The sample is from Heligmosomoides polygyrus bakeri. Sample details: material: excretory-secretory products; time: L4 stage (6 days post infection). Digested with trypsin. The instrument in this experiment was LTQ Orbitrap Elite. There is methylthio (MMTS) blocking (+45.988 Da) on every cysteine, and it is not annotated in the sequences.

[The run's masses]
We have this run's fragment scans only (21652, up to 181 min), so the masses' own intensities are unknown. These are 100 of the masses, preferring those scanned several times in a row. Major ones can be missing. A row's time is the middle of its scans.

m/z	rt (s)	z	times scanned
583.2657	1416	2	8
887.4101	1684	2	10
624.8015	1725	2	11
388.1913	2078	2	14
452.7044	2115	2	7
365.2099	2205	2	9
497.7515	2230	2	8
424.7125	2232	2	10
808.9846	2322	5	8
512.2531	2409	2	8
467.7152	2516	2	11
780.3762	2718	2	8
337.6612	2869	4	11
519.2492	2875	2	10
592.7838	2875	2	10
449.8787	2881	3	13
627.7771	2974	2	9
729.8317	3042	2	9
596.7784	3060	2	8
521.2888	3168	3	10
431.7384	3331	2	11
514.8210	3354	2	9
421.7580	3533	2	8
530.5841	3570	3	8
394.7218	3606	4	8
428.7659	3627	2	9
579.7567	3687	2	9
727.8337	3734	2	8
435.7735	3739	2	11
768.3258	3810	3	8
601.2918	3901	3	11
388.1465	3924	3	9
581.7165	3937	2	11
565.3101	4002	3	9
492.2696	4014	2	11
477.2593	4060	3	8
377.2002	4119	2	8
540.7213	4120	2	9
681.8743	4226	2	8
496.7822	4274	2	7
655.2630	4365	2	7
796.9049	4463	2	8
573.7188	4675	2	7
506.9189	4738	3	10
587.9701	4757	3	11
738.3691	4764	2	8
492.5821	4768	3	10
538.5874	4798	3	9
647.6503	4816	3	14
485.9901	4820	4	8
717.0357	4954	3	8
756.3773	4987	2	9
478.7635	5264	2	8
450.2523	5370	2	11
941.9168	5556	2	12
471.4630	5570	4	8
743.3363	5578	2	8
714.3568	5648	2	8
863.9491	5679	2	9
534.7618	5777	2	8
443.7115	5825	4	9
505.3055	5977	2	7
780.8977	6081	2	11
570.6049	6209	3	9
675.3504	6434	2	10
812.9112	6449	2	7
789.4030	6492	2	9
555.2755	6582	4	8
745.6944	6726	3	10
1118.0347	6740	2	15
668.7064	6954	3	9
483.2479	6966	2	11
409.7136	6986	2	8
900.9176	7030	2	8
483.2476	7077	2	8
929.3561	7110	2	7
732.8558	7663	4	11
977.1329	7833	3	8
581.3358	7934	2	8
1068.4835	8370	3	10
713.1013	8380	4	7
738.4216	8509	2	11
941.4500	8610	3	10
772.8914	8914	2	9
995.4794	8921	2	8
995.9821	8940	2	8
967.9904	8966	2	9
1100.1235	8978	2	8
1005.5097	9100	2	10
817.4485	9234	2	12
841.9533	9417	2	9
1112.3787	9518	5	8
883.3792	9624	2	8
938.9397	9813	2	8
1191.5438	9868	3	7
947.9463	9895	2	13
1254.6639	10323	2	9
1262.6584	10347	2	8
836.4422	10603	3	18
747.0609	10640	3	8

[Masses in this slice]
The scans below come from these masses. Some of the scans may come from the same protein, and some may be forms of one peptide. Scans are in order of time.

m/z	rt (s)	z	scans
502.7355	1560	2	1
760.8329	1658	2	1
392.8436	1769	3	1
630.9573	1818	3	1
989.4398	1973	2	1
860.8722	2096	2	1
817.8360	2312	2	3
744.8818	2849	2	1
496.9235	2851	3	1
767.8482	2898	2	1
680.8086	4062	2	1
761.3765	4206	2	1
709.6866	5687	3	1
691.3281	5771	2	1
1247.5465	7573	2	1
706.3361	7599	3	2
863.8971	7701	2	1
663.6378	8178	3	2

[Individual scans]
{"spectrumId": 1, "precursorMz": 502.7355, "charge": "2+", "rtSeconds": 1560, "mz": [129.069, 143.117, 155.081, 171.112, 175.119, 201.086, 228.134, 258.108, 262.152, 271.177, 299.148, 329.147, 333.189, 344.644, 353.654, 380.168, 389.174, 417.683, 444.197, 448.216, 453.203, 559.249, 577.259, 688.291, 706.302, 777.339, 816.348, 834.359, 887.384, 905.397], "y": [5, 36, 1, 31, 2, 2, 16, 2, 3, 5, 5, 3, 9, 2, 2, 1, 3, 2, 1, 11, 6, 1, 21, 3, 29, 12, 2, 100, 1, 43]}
Peak labels: 834.359: y8; 905.397: y9; 143.117: a2; 171.112: b2; 706.302: y6; 577.259: y5; 228.134: b3; 777.339: y7; 448.216: y4; 333.189: y3; 453.203: y9++; 389.174: y7++; 688.291: y6-H2O; 329.147: internal AGAE; 262.152: y2; 816.348: y8-H2O; 258.108: internal GAE; 417.683: y8++; 175.119: y1; 201.086: internal AE; 353.654: y6++; 444.197: y9-H2O++; 559.249: y5-H2O; 887.384: y9-H2O; 380.168: y7-H2O++
Peptide matches:
#1 VAGAEEDASR [almost certain]
Source protein: Heat shock protein 90 (HPBE_LOCUS7885, A0A183FL08)

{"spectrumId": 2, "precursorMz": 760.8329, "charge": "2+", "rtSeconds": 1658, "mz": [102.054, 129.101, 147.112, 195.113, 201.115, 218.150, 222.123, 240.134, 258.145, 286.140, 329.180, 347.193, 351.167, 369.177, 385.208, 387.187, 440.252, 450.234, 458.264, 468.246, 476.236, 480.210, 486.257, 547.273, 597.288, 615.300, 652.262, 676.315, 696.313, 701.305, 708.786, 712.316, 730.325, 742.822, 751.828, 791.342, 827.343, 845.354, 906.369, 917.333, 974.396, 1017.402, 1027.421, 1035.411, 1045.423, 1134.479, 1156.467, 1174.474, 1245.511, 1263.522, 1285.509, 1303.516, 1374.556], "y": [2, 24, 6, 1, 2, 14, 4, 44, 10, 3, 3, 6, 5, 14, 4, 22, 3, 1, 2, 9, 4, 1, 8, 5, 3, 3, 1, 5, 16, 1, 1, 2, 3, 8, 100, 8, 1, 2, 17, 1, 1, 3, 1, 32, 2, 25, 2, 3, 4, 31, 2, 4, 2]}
Peak labels: 751.828: precursor-H2O++; 240.134: b2-H2O; 1035.411: y9; 1263.522: y11; 1134.479: y10; 129.101: y1-H2O; 387.187: b3; 906.369: y8; 696.313: y12++; 369.177: b3-H2O; 218.150: y2; 258.145: b2; 468.246: b4-H2O; 486.257: b4; 791.342: y7; 147.112: y1; 347.193: y3; 676.315: y6; 547.273: y5; 476.236: y4; 1303.516: b11; 1245.511: y11-H2O; 615.300: b5; 597.288: b5-H2O; 329.180: y3-H2O; 1174.474: b10; 1017.402: y9-H2O; 730.325: b6; 1374.556: b12; 458.264: a4; 102.054: a1; 712.316: b6-H2O; 845.354: b7; 1045.423: b9; 1156.467: b10-H2O; 1285.509: b11-H2O; 827.343: b7-H2O; 652.262: b11++; 974.396: b8; 1027.421: b9-H2O
Peptide matches:
#1 EKEVEDDEAEEAK [almost certain]
Source protein: Heat shock protein 90 (HPBE_LOCUS7885, A0A183FL08)

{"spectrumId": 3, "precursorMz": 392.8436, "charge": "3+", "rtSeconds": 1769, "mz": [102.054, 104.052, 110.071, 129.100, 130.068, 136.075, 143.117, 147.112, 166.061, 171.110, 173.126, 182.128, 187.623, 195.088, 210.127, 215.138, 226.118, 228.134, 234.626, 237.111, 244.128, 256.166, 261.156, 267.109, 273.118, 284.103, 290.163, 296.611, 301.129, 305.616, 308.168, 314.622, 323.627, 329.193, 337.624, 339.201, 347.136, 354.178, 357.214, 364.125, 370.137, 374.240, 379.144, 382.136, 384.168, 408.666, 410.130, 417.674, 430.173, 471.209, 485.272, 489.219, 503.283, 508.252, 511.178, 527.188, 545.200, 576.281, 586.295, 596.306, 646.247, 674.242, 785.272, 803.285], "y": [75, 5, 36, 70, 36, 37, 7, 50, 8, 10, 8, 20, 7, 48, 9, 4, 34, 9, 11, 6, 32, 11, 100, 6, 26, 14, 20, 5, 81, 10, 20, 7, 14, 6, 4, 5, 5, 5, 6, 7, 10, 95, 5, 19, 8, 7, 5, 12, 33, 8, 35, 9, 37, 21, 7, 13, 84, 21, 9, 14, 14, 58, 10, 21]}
Peak labels: 261.156: y2; 374.240: y3; 545.200: b4; 301.129: b2; 102.054: immonium E; 674.242: b5; 147.112: y1; 136.075: immonium Y; 503.283: y4; 110.071: immonium H; 485.272: y4-H2O; 430.173: b3; 244.128: y2-NH3; 803.285: b6; 382.136: internal HED; 646.247: a5; 527.188: b4-H2O; 785.272: b6-H2O; 228.134: internal LN; 511.178: internal HEDE; 187.623: y3++; 364.125: internal HED-H2O; 357.214: y3-NH3; 267.109: internal HE; 337.624: b5++
Peptide matches:
#1 YHEDEELNK [almost certain]
Source protein: Heat shock protein 90 (HPBE_LOCUS7885, A0A183FL08)

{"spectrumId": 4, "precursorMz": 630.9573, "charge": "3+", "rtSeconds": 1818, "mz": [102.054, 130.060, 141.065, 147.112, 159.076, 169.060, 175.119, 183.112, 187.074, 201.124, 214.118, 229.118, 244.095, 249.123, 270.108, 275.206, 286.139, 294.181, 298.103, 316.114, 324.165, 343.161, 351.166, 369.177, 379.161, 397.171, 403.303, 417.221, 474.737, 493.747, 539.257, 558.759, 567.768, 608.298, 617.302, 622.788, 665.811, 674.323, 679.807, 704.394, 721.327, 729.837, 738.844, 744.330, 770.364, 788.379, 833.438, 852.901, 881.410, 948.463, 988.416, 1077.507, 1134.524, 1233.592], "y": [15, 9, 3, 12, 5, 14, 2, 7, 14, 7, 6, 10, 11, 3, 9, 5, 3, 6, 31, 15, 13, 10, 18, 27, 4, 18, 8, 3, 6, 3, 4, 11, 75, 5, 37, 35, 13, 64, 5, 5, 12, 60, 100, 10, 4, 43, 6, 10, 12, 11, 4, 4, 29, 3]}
Peak labels: 738.844: y13++; 567.768: y10++; 674.323: y12++; 729.837: y13-H2O++; 788.379: y14++; 617.302: y11++; 298.103: b3-H2O; 1134.524: y10; 397.171: b4-H2O; 102.054: a1; 316.114: b3; 187.074: b2; 169.060: b2-H2O; 665.811: y12-NH3++; 147.112: y1; 881.410: y16++; 948.463: y8; 244.095: internal EN; 558.759: y10-H2O++; 343.161: internal VEN; 852.901: y15++; 229.118: internal EV; 403.303: y3; 201.124: internal EV-CO; 474.737: y8++; 833.438: y7; 214.118: internal NV; 704.394: y6; 608.298: y11-H2O++; 159.076: a2; 275.206: y2; 539.257: y9++; 1077.507: y9; 1233.592: y11; 286.139: internal GEV; 417.221: y7++
Peptide matches:
#1 EGEVENVGEDEDADKKK [almost certain]
Source protein: Heat shock protein 90 (HPBE_LOCUS7885, A0A183FL08)

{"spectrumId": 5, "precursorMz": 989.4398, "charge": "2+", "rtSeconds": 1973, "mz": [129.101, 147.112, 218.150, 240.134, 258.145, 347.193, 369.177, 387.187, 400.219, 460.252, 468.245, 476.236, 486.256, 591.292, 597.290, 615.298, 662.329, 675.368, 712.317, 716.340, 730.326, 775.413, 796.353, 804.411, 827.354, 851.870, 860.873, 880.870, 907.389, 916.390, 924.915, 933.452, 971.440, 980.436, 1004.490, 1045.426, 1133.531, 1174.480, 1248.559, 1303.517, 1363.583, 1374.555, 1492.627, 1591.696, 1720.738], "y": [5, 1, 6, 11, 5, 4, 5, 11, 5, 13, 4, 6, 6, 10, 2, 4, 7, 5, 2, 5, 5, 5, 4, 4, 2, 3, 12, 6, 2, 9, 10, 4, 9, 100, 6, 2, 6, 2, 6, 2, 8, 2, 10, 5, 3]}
Compared with scan 2, the neutral mass is about 457.21 Da heavier. Recurring here: that scan's b9, b10, b11, b12, y1, y2, y3 and y4. Shifted by that mass, divided by the ion's charge: scan 2's b11++ to 880.870 (b15++ here), y5 to 1004.490 (y9 here), y6 to 1133.531 (y10 here), y7 to 1248.559 (y11 here), y8 to 1363.583 (y12 here).
Peak labels: 980.436: precursor-H2O++; 860.873: y15++; 387.187: b3; 240.134: b2-H2O; 1492.627: y13; 924.915: y16++; 916.390: b16++; 1363.583: y12; 880.870: b15++; 218.150: y2; 1248.559: y11; 476.236: y4; 486.256: b4; 1004.490: y9; 1133.531: y10; 369.177: b3-H2O; 1591.696: y14; 129.101: y1-H2O; 675.368: y6; 730.326: b6; 258.145: b2; 347.193: y3; 804.411: y7; 615.298: b5; 796.353: y14++; 468.245: b4-H2O; 933.452: y8; 1720.738: y15; 851.870: y15-H2O++; 1174.480: b10; 1374.555: b12; 1303.517: b11; 907.389: b16-H2O++; 597.290: b5-H2O; 712.317: b6-H2O; 1045.426: b9; 147.112: y1
Peptide matches:
#1 EKEVEDDEAEEAKEEAK [almost certain]
Source protein: Heat shock protein 90 (HPBE_LOCUS7885, A0A183FL08)

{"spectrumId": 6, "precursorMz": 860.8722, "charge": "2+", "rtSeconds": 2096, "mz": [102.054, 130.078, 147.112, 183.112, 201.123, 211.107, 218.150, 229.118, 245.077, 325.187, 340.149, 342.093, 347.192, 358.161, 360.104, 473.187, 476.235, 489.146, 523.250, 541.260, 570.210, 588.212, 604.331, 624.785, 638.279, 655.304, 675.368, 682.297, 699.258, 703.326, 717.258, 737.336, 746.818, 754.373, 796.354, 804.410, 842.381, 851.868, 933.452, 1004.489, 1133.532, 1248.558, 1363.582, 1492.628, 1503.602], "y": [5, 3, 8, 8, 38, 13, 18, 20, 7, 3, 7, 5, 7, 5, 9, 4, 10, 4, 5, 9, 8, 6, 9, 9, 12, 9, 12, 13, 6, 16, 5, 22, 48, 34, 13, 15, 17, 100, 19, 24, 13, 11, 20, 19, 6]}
Compared with scan 5, the neutral mass is about 257.14 Da lighter. Recurring here: that scan's y7, y8, y9, y10, y11, y12, y13 and y14++. Shifted by that mass: scan 5's b4 to 229.118 (b2 here), b5 to 358.161 (b3 here), b6 to 473.187 (b4 here).
Peak labels: 851.868: precursor-H2O++; 746.818: y13++; 201.123: a2; 1004.489: y9; 229.118: b2; 1363.582: y12; 1492.628: y13; 933.452: y8; 218.150: y2; 804.410: y7; 1133.532: y10; 682.297: y12++; 796.354: y14++; 211.107: b2-H2O; 675.368: y6; 1248.558: y11; 476.235: y4; 604.331: y5; 360.104: internal EDD; 624.785: y11++; 147.112: y1; 340.149: b3-H2O; 347.192: y3; 245.077: internal ED; 1503.602: b13; 588.212: b5; 342.093: internal EDD-H2O; 717.258: b6; 358.161: b3; 102.054: a1; 489.146: internal EDDE; 473.187: b4
Peptide matches:
#1 EVEDDEAEEAKEEAK [almost certain]
Source protein: Heat shock protein 90 (HPBE_LOCUS7885, A0A183FL08)

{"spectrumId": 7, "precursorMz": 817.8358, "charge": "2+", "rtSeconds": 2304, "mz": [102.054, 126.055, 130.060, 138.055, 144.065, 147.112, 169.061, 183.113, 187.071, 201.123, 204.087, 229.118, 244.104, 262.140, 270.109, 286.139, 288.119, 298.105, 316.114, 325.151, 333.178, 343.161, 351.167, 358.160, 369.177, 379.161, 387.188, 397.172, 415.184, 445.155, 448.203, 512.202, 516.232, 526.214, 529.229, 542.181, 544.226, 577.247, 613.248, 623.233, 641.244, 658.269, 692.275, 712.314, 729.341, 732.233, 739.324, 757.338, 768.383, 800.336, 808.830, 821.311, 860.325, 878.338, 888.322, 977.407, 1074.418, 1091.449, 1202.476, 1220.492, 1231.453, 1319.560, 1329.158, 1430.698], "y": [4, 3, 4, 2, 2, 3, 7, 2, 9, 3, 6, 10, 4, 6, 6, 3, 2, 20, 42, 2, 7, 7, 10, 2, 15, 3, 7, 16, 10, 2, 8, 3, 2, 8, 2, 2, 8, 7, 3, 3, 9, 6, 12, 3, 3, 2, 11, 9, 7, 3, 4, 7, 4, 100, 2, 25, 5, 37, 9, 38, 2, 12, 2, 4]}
Against scan 4, the neutral mass is about 256.19 Da lighter. Recurring here: that scan's b2, b3 and y1. Shifted by that mass: that scan's y6 to 448.203 (y4 here), y7 to 577.247 (y5 here), y8 to 692.275 (y6 here), y9 to 821.311 (y7 here), y10 to 878.338 (y8 here).
Peak labels: 878.338: y8; 316.114: b3; 1220.492: y11; 1091.449: y10; 977.407: y9; 298.105: b3-H2O; 397.172: b4-H2O; 1319.560: y12; 692.275: y6; 739.324: b7-H2O; 415.184: b4; 229.118: internal EV; 757.338: b7; 1202.476: y11-H2O; 641.244: b6-NH3; 187.071: b2; 526.214: b5-H2O; 448.203: y4; 544.226: b5; 387.188: a4; 821.311: y7; 343.161: internal VEN; 577.247: y5; 333.178: y3; 169.061: b2-H2O; 658.269: b6; 262.140: y2; 1074.418: y10-NH3; 102.054: a1; 808.830: precursor-H2O++; 860.325: y8-H2O; 201.123: internal EV-CO; 286.139: internal GEV; 147.112: y1; 729.341: a7; 288.119: a3; 516.232: a5; 325.151: internal VEN-H2O; 358.160: internal EVE
Peptide matches:
#1 EGEVENVGEDEDADK [almost certain]
Source protein: Heat shock protein 90 (HPBE_LOCUS7885, A0A183FL08)

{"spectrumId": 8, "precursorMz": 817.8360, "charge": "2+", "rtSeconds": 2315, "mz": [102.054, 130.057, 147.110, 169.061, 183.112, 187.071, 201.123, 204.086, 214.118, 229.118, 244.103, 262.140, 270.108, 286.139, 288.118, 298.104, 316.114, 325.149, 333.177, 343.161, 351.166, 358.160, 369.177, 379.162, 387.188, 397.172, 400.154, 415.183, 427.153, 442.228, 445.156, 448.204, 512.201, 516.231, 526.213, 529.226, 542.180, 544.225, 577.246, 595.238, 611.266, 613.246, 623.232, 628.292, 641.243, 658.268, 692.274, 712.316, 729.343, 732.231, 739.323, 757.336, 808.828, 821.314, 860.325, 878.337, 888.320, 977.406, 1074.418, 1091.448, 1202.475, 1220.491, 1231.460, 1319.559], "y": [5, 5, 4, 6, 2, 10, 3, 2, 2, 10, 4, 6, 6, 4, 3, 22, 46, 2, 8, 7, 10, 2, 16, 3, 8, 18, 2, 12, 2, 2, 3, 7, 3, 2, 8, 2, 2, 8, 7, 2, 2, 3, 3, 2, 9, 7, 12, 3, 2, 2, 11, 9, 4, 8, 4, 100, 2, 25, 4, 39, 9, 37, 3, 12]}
Same precursor as scan 7 and at about the same time. Recurring here: that scan's y5, y6, y7, y8, y9, y10, y11 and y12.
Peak labels: 878.337: y8; 316.114: b3; 1091.448: y10; 1220.491: y11; 977.406: y9; 298.104: b3-H2O; 397.172: b4-H2O; 1319.559: y12; 415.183: b4; 692.274: y6; 739.323: b7-H2O; 229.118: internal EV; 187.071: b2; 1202.475: y11-H2O; 757.336: b7; 641.243: b6-NH3; 387.188: a4; 526.213: b5-H2O; 821.314: y7; 544.225: b5; 333.177: y3; 343.161: internal VEN; 448.204: y4; 577.246: y5; 658.268: b6; 262.140: y2; 169.061: b2-H2O; 102.054: a1; 1074.418: y10-NH3; 808.828: precursor-H2O++; 147.110: y1; 860.325: y8-H2O; 286.139: internal GEV; 201.123: internal EV-CO; 288.118: a3; 516.231: a5; 729.343: a7; 325.149: internal VEN-H2O; 358.160: internal EVE; 442.228: internal VENV; 214.118: internal NV
Peptide matches:
#1 EGEVENVGEDEDADK [almost certain]
Source protein: Heat shock protein 90 (HPBE_LOCUS7885, A0A183FL08)

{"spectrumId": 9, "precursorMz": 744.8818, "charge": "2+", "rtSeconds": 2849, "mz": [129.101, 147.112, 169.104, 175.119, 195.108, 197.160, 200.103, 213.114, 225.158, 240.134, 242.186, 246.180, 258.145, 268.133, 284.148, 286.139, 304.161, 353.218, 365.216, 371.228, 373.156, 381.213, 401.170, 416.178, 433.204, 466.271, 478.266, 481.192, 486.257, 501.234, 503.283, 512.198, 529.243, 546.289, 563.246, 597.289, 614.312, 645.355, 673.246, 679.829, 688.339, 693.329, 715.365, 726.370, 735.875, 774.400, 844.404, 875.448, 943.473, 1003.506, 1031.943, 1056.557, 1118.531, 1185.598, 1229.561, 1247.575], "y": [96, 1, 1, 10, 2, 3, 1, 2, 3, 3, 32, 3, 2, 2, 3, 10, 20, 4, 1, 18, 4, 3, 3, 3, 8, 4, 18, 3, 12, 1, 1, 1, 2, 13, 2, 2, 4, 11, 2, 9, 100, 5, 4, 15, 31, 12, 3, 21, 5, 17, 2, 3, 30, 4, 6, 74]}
Peak labels: 688.339: y11++; 1247.575: y10; 242.186: b2; 735.875: precursor-H2O++; 1118.531: y9; 875.448: y7; 304.161: y2; 371.228: b3; 1003.506: y8; 546.289: y4; 774.400: y6; 486.257: b4; 645.355: y5; 175.119: y1; 679.829: y11-NH3++; 433.204: y3; 1229.561: y10-H2O; 943.473: b8; 614.312: b5; 1185.598: b10; 353.218: b3-H2O; 715.365: b6; 240.134: internal KE-H2O; 225.158: b2-NH3; 844.404: b7; 416.178: y3-NH3; 1056.557: b9; 597.289: b5-NH3; 258.145: internal KE; 501.234: internal KEDQ
Peptide matches:
#1 IKEDQTEVLEER [almost certain]
Source protein: Heat shock protein 90 (HPBE_LOCUS7885, A0A183FL08)

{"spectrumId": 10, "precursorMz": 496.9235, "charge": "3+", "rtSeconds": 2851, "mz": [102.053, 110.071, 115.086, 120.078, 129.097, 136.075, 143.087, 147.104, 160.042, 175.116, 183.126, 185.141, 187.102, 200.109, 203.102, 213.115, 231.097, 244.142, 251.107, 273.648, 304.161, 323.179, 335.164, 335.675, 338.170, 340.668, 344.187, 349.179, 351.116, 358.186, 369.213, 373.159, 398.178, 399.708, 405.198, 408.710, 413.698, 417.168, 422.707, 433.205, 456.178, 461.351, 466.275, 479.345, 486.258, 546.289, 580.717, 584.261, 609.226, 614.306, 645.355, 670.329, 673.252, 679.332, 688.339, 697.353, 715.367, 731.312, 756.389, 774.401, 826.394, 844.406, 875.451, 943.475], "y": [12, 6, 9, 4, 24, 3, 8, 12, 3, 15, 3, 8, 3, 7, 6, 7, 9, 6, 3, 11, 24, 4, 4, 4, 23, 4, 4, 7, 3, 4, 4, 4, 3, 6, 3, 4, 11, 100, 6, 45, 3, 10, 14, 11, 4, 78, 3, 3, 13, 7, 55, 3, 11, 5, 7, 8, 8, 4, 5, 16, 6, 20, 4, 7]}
The same neutral mass as scan 9, at another charge and at about the same time. Recurring here: scan 9's b8, y2, y3, y4, y5, y6, y7 and y11++.
Peak labels: 546.289: y4; 645.355: y5; 433.205: y3; 304.161: y2; 844.406: b7; 774.401: y6; 413.698: b7-H2O++; 273.648: y4++; 231.097: internal TE; 715.367: b6; 697.353: b6-H2O; 943.475: b8; 688.339: y11++; 349.179: b6-H2O++; 203.102: internal TE-CO; 826.394: b7-H2O; 422.707: b7++; 679.332: y11-H2O++; 756.389: y6-H2O; 875.451: y7; 486.258: b4; 358.186: b6++; 323.179: y5++
Peptide matches:
#1 IKEDQTEVLEER [almost certain]
Source protein: Heat shock protein 90 (HPBE_LOCUS7885, A0A183FL08)

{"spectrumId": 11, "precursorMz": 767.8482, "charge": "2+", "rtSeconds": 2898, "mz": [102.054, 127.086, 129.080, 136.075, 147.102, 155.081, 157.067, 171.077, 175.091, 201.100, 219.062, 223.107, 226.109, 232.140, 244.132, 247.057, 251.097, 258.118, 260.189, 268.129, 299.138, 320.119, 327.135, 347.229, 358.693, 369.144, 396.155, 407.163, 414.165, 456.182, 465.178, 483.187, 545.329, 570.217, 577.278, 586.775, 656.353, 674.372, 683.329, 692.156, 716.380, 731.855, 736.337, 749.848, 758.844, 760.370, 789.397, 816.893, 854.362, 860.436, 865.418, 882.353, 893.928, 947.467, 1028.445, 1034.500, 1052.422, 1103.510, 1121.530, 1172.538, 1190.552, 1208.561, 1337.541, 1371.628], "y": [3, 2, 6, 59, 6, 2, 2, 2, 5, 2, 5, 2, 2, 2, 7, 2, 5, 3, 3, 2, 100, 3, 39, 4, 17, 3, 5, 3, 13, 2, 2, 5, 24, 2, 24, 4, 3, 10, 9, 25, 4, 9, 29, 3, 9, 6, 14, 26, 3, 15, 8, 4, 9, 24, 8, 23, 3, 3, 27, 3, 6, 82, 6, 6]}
Peak labels: 299.138: a2; 1208.561: y12; 136.075: immonium Y; 327.135: b2; 1121.530: y11; 545.329: y5; 947.467: y9; 1034.500: y10; 860.436: y8; 789.397: y7; 414.165: b3; 674.372: y6; 758.844: precursor-H2O++; 1190.552: y12-H2O; 1371.628: y13; 396.155: b3-H2O; 483.187: b4-H2O; 347.229: y3; 102.054: immonium E; 570.217: b5-H2O
Peptide matches:
#1 YYSSSSADEPTSLK [almost certain]
Source protein: Heat shock protein 90 (HPBE_LOCUS7885, A0A183FL08)

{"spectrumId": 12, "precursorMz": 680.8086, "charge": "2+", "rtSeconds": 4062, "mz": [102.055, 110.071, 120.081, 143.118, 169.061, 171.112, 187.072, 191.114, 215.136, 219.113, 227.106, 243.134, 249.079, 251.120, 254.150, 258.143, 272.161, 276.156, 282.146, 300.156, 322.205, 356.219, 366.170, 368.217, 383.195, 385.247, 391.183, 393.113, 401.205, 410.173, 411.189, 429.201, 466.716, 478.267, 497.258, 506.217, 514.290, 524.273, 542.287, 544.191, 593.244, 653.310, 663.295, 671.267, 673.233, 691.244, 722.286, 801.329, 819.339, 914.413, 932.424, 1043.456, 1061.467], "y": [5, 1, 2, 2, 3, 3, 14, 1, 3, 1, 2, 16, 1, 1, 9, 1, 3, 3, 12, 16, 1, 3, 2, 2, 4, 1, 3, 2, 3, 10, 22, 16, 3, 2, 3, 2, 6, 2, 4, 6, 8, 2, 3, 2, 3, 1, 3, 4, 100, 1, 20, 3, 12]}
Peak labels: 819.339: y7; 411.189: b4-H2O; 932.424: y8; 243.134: internal LE; 300.156: b3; 429.201: b4; 187.072: b2; 282.146: b3-H2O; 1061.467: y9; 410.173: y7++; 593.244: y5; 514.290: a5; 544.191: internal PESDD; 102.055: a1; 801.329: y7-H2O; 542.287: b5; 722.286: y6; 169.061: b2-H2O; 673.233: internal PESDDE; 401.205: a4; 466.716: y8++; 391.183: y3; 356.219: internal LEL; 276.156: y2; 1043.456: y9-H2O; 171.112: internal GL; 272.161: a3; 524.273: b5-H2O; 227.106: internal PE; 143.118: internal GL-CO; 258.143: y2-H2O; 914.413: y8-H2O
Peptide matches:
#1 EGLELPESDDEK [almost certain]
Source protein: Heat shock protein 90 (HPBE_LOCUS7885, A0A183FL08)

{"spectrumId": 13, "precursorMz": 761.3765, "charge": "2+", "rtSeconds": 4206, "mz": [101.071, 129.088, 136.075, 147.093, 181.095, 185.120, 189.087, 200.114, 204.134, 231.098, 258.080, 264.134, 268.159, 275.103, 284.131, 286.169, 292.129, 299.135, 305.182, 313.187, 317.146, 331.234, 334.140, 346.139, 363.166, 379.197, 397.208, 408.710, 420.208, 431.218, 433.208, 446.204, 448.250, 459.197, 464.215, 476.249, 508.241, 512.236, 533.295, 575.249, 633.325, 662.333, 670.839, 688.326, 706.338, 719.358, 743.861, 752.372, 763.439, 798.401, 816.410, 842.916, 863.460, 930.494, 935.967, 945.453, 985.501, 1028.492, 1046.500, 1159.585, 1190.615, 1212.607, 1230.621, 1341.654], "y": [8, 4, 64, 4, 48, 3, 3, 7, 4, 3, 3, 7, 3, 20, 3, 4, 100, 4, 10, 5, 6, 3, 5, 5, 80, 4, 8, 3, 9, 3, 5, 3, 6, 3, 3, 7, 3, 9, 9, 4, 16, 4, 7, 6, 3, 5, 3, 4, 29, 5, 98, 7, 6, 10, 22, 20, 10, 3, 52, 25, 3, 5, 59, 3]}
Peak labels: 292.129: b2; 816.410: y8; 363.166: b3; 136.075: immonium Y; 1230.621: y12; 1046.500: y10; 1159.585: y11; 945.453: y9; 275.103: b2-NH3; 305.182: y3; 420.208: y4; 512.236: internal PGELD; 533.295: y5; 101.071: immonium Q; 397.208: internal PGEL; 264.134: a2; 670.839: y13-H2O++; 476.249: b4; 688.326: b6-H2O; 346.139: b3-NH3; 798.401: y8-H2O; 313.187: internal QAL; 719.358: y7; 1212.607: y12-H2O; 752.372: precursor-H2O++; 204.134: y2; 662.333: y6; 231.098: internal TE; 1028.492: y10-H2O; 1341.654: y13-NH3; 706.338: b6; 408.710: y8++
Peptide matches:
#1 YQALTEPGELDTGK [almost certain]
Source protein: Heat shock protein 90 (HPBE_LOCUS7885, A0A183FL08)

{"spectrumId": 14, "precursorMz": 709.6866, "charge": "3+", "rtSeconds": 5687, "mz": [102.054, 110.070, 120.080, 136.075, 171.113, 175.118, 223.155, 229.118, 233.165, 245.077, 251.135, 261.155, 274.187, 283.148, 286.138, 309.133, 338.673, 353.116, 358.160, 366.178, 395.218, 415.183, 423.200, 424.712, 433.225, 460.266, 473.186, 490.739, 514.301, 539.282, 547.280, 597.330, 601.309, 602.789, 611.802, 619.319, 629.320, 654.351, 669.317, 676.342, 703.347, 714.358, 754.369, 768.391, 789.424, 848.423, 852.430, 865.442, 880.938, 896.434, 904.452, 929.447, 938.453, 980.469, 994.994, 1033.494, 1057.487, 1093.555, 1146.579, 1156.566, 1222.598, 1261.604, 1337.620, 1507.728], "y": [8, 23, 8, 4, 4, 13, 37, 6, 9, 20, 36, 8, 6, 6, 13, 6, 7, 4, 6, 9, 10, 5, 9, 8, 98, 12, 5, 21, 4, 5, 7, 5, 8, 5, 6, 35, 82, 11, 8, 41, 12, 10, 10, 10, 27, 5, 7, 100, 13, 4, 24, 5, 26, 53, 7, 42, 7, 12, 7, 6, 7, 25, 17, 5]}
Peak labels: 865.442: y7; 433.225: y7++; 980.469: y8; 1033.494: b10; 676.342: b7; 223.155: a2; 619.319: b6; 789.424: b8; 938.453: y17++; 1261.604: b12; 904.452: b9; 110.070: immonium H; 490.739: y8++; 245.077: internal DE; 1337.620: y11; 286.138: internal IDG; 880.938: y16++; 175.118: y1; 1093.555: y9; 460.266: y3; 703.347: precursor-H2O+++; 654.351: y5; 395.218: b8++; 768.391: y6; 754.369: y13++; 423.200: b4; 366.178: b3; 669.317: y11++; 102.054: immonium E; 424.712: y7-NH3++; 601.309: b6-H2O; 547.280: y9++; 994.994: y18++; 852.430: y15++; 1146.579: b11; 1222.598: y10; 338.673: b7++; 274.187: y2; 309.133: internal NGH; 611.802: y10++; 358.160: internal IDE; 229.118: internal ID; 415.183: internal GIDE; 597.330: y4; 929.447: y17-H2O++; 848.423: y7-NH3; 473.186: internal DEID; 1507.728: y13; 171.113: internal GI
Peptide matches:
#1 HIDGPVGIDEIDPNGHWVR selected as M+1 [almost certain]
Source protein: Intermediate filament tail domain protein (A0A183F2R8)

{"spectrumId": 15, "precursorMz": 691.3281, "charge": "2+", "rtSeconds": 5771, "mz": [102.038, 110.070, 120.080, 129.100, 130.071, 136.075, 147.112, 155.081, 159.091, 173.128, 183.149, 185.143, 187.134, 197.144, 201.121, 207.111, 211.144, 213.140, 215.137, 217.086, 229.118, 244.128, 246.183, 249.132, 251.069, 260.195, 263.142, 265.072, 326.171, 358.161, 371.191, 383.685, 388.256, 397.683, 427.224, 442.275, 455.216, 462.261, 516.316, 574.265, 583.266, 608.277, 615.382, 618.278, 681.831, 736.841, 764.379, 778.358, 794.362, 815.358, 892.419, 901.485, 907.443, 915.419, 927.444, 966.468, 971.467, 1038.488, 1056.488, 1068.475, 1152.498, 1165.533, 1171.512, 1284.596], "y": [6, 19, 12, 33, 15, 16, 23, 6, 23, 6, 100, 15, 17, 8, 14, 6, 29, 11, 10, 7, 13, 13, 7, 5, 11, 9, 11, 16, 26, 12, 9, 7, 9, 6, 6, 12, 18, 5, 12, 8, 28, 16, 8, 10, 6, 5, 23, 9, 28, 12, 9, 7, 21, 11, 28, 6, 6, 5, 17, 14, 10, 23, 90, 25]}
Peak labels: 183.149: a2; 1171.512: y9; 211.144: b2; 927.444: y7; 326.171: b3; 1284.596: y10; 147.112: y1; 764.379: y6; 455.216: b4; 1056.488: y8; 136.075: immonium Y; 229.118: internal ID; 516.316: y4; 358.161: internal IDE; 618.278: b5; 260.195: y2; 388.256: y3; 615.382: y5
Peptide matches:
#1 PIDEYCVQQLK [almost certain]
Source protein: Heat shock protein 90 (HPBE_LOCUS7885, A0A183FL08)

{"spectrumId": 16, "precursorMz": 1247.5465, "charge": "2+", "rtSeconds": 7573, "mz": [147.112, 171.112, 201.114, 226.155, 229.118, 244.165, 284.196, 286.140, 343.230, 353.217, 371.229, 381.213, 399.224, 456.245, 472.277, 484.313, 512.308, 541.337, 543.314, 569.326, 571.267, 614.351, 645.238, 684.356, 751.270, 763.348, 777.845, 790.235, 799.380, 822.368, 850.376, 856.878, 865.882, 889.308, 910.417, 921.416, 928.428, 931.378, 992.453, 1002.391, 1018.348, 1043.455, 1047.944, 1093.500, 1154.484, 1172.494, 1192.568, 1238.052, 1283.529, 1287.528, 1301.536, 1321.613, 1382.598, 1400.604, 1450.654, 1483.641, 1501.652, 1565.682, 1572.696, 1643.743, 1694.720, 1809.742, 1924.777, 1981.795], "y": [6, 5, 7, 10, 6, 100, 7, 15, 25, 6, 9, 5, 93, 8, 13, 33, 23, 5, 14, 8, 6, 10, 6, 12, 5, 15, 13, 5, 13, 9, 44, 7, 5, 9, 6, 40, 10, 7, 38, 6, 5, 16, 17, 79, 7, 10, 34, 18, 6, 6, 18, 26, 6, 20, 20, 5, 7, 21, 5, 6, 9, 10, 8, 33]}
Peak labels: 244.165: y2; 399.224: b4; 1093.500: y11; 850.376: y8; 921.416: y9; 992.453: y10; 1192.568: y12; 484.313: a5; 1981.795: y19; 1321.613: y13; 343.230: y3; 512.308: b5; 1565.682: y15; 1400.604: b13; 1450.654: y14; 1301.536: b12; 1238.052: precursor-H2O++; 1047.944: y20++; 1043.455: b10; 286.140: internal GLD; 763.348: y7; 543.314: y5; 799.380: b8; 472.277: y4; 684.356: b7; 1172.494: b11; 614.351: y6; 226.155: y2-H2O; 928.428: b9; 1809.742: y17; 371.229: a4; 1694.720: y16; 1924.777: y18; 569.326: b6; 284.196: b3; 1501.652: b14; 1154.484: b11-H2O; 1283.529: b12-H2O; 229.118: internal LD; 1382.598: b13-H2O; 910.417: b9-H2O; 147.112: y1; 1572.696: b15; 171.112: b2; 381.213: b4-H2O; 541.337: a6; 1483.641: b14-H2O
Peptide matches:
#1 LGLDIGDDEDEEVTAASCAAEVPK selected as M+1 [highly likely]
Source protein: Heat shock protein 90 (HPBE_LOCUS7885, A0A183FL08)

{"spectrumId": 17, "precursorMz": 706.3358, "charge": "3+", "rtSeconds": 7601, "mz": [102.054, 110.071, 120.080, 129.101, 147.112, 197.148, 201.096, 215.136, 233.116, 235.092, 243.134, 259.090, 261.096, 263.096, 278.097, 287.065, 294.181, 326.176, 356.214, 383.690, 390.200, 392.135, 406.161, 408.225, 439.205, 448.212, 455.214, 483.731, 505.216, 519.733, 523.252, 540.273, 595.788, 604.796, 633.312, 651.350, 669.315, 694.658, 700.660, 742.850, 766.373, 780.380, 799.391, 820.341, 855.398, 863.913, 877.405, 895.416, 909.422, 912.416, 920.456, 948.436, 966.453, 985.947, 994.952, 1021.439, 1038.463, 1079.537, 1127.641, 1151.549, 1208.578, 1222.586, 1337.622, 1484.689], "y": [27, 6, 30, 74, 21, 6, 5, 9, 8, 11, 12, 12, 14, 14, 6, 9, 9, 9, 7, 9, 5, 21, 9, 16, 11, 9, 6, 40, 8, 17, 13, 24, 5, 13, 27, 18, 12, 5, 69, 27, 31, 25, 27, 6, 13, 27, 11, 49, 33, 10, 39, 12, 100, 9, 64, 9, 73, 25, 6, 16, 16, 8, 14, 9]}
Peak labels: 966.453: y8; 129.101: y1-H2O; 1038.463: b8; 700.660: precursor-NH3+++; 994.952: y16++; 895.416: y7; 483.731: y8++; 920.456: y15++; 909.422: b7; 766.373: y6; 120.080: immonium F; 799.391: y13++; 742.850: y12++; 102.054: immonium E; 633.312: b5; 863.913: y14++; 1079.537: y9; 780.380: b6; 540.273: y9++; 147.112: y1; 651.350: y5; 519.733: b8++; 408.225: y3; 1151.549: b9; 1208.578: y10; 1337.622: y11; 523.252: y4; 855.398: b14++; 604.796: y10++; 243.134: internal LE; 948.436: y8-H2O; 669.315: y11++; 439.205: y7-H2O++; 877.405: y7-H2O; 912.416: b15++; 294.181: y2; 383.690: y6++; 406.161: internal FEE; 1484.689: y12; 326.176: y5++; 448.212: y7++; 985.947: b16++; 1021.439: b8-NH3; 505.216: internal CLEL; 1222.586: b10; 278.097: b2; 455.214: b7++; 595.788: y10-H2O++; 390.200: internal ELF
Peptide matches:
#1 KCLELFEEIAEDKDNFK [almost certain]
Source protein: Heat shock protein 90 (HPBE_LOCUS7885, A0A183FL08)

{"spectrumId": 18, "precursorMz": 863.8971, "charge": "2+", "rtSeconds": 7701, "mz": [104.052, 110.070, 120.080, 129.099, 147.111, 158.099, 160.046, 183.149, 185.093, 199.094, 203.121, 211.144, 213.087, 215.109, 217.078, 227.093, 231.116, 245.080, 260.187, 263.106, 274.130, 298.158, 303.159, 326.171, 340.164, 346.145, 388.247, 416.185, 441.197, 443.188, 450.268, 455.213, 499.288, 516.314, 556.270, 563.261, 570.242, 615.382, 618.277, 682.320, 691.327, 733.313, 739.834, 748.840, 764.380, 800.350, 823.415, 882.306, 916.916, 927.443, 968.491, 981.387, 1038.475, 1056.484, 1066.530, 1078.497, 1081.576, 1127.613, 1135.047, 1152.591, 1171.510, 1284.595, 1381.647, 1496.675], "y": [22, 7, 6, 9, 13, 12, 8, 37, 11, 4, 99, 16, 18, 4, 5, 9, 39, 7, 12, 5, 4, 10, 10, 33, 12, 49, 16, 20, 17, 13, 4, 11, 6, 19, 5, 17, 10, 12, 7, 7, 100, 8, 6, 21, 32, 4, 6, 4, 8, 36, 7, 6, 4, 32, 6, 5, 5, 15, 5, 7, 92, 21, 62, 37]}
Compared with scan 15, this peptide measures about 345.14 Da heavier. Recurring here: that scan's y1, y4, y5, y6, y7, y8, y9 and y10. Moved by the same mass: that scan's b4 to 800.350 (b7 here).
Peak labels: 691.327: y11++; 203.121: a2; 1171.510: y9; 1381.647: y11; 346.145: b3; 231.116: b2; 183.149: internal PI-CO; 1496.675: y12; 927.443: y7; 326.171: internal DPI; 764.380: y6; 1056.484: y8; 104.052: immonium M; 1284.595: y10; 748.840: y12++; 516.314: y4; 213.087: internal DP; 441.197: internal DPID; 211.144: internal PI; 147.111: y1; 615.382: y5; 455.213: internal PIDE; 185.093: internal DP-CO; 682.320: y11-H2O++; 618.277: internal PIDEY; 499.288: y4-NH3; 739.834: y12-H2O++; 800.350: b7; 1038.475: y8-H2O
Peptide matches:
#1 MVDPIDEYCVQQLK [almost certain]
Source protein: Heat shock protein 90 (HPBE_LOCUS7885, A0A183FL08)

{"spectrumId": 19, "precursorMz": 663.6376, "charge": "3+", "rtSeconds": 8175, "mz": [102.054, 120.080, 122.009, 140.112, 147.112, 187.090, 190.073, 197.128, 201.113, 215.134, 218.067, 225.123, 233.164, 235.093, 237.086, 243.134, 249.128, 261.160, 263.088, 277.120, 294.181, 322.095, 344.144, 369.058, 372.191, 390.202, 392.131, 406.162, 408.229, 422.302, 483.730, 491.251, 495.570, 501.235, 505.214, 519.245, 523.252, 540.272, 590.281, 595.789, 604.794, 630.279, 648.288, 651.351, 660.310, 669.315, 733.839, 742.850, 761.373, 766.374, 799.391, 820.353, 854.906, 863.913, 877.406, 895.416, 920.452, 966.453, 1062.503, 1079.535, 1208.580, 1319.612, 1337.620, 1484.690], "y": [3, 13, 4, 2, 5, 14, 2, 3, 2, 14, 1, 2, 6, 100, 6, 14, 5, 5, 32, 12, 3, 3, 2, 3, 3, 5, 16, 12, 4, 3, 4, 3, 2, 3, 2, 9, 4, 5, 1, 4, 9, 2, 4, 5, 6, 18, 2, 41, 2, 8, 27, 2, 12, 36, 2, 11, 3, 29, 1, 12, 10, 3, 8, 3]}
Relative to scan 17, the neutral mass is about 128.09 Da lighter. Shared peaks include that scan's y10++, y11, y11++, y12, y12++, y13++, y14++ and y15++. Moved by the same mass: that scan's b5 to 505.214 (b4 here).
Peak labels: 235.093: a2; 742.850: y12++; 863.913: y14++; 263.088: b2; 966.453: y8; 799.391: y13++; 669.315: y11++; 392.131: b3; 243.134: internal LE; 120.080: immonium F; 1079.535: y9; 406.162: internal FEE; 854.906: y14-H2O++; 277.120: internal FE; 895.416: y7; 1208.580: y10; 604.794: y10++; 519.245: internal ELFE; 766.374: y6; 1337.620: y11; 660.310: y11-H2O++; 233.164: internal LF-CO; 651.351: y5; 390.202: internal ELF; 540.272: y9++; 261.160: internal LF; 147.112: y1; 483.730: y8++; 408.229: y3; 122.009: a1; 523.252: y4; 595.789: y10-H2O++; 372.191: internal ELF-H2O; 1484.690: y12; 920.452: y15++; 294.181: y2; 102.054: immonium E; 1319.612: y11-H2O; 505.214: b4; 225.123: internal LE-H2O; 877.406: y7-H2O; 1062.503: y9-NH3
Peptide matches:
#1 CLELFEEIAEDKDNFK [almost certain]
Source protein: Heat shock protein 90 (HPBE_LOCUS7885, A0A183FL08)

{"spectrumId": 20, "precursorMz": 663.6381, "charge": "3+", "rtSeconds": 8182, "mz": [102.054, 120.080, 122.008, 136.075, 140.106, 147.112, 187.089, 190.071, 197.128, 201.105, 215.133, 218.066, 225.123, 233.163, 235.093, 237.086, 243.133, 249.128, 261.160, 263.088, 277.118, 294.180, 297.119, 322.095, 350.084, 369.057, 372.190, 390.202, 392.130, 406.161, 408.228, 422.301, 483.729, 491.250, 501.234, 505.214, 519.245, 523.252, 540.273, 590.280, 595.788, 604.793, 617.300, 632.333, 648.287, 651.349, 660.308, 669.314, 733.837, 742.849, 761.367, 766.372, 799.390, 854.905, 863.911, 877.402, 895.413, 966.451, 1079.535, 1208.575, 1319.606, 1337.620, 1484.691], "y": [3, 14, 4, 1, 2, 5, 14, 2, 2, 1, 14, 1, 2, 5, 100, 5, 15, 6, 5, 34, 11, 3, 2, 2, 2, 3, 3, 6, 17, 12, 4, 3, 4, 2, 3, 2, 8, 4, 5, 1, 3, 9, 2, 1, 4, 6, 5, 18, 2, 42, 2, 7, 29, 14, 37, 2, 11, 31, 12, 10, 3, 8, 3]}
Same precursor as scan 19 and at about the same time. Shared peaks include that scan's y10, y10++, y11, y11++, y12, y12++, y13++ and y14++.
Peak labels: 235.093: a2; 742.849: y12++; 863.911: y14++; 263.088: b2; 966.451: y8; 799.390: y13++; 669.314: y11++; 392.130: b3; 243.133: internal LE; 854.905: y14-H2O++; 120.080: immonium F; 1079.535: y9; 406.161: internal FEE; 895.413: y7; 277.118: internal FE; 1208.575: y10; 604.793: y10++; 1337.620: y11; 519.245: internal ELFE; 766.372: y6; 390.202: internal ELF; 651.349: y5; 233.163: internal LF-CO; 660.308: y11-H2O++; 540.273: y9++; 147.112: y1; 261.160: internal LF; 483.729: y8++; 408.228: y3; 122.008: a1; 523.252: y4; 102.054: immonium E; 595.788: y10-H2O++; 372.190: internal ELF-H2O; 294.180: y2; 1484.691: y12; 1319.606: y11-H2O; 877.402: y7-H2O; 733.837: b12++; 505.214: b4; 225.123: internal LE-H2O
Peptide matches:
#1 CLELFEEIAEDKDNFK [almost certain]
Source protein: Heat shock protein 90 (HPBE_LOCUS7885, A0A183FL08)

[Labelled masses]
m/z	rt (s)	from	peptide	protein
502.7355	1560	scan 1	VAGAEEDASR	Heat shock protein 90 (A0A183FL08)
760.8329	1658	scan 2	EKEVEDDEAEEAK	Heat shock protein 90 (A0A183FL08)
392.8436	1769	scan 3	YHEDEELNK	Heat shock protein 90 (A0A183FL08)
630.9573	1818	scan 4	EGEVENVGEDEDADKKK	Heat shock protein 90 (A0A183FL08)
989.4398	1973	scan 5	EKEVEDDEAEEAKEEAK	Heat shock protein 90 (A0A183FL08)
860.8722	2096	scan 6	EVEDDEAEEAKEEAK	Heat shock protein 90 (A0A183FL08)
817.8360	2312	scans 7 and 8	EGEVENVGEDEDADK	Heat shock protein 90 (A0A183FL08)
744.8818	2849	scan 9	IKEDQTEVLEER	Heat shock protein 90 (A0A183FL08)
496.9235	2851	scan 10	IKEDQTEVLEER	Heat shock protein 90 (A0A183FL08)
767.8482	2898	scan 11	YYSSSSADEPTSLK	Heat shock protein 90 (A0A183FL08)
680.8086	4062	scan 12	EGLELPESDDEK	Heat shock protein 90 (A0A183FL08)
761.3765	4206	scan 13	YQALTEPGELDTGK	Heat shock protein 90 (A0A183FL08)
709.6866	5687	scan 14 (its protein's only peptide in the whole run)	HIDGPVGIDEIDPNGHWVR selected as M+1	Intermediate filament tail domain protein (A0A183F2R8) (rests on one peptide)
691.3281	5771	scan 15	PIDEYCVQQLK	Heat shock protein 90 (A0A183FL08)
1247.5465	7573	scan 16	LGLDIGDDEDEEVTAASCAAEVPK selected as M+1	Heat shock protein 90 (A0A183FL08)
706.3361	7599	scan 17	KCLELFEEIAEDKDNFK	Heat shock protein 90 (A0A183FL08)
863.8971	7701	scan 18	MVDPIDEYCVQQLK	Heat shock protein 90 (A0A183FL08)
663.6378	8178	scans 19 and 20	CLELFEEIAEDKDNFK	Heat shock protein 90 (A0A183FL08)

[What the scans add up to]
- Scans 1, 2, 3, 4, 5, 6, 7, 8, 9, 10, 11, 12, 13, 15, 16, 17, 18, 19 and 20: 16 peptides of Heat shock protein 90 (HPBE_LOCUS7885, A0A183FL08). These scans cover residues 54-67, 183-194, 220-253, 263-271, 398-414, 444-457, 500-513, 526-537 and 673-706 of its 711 residues.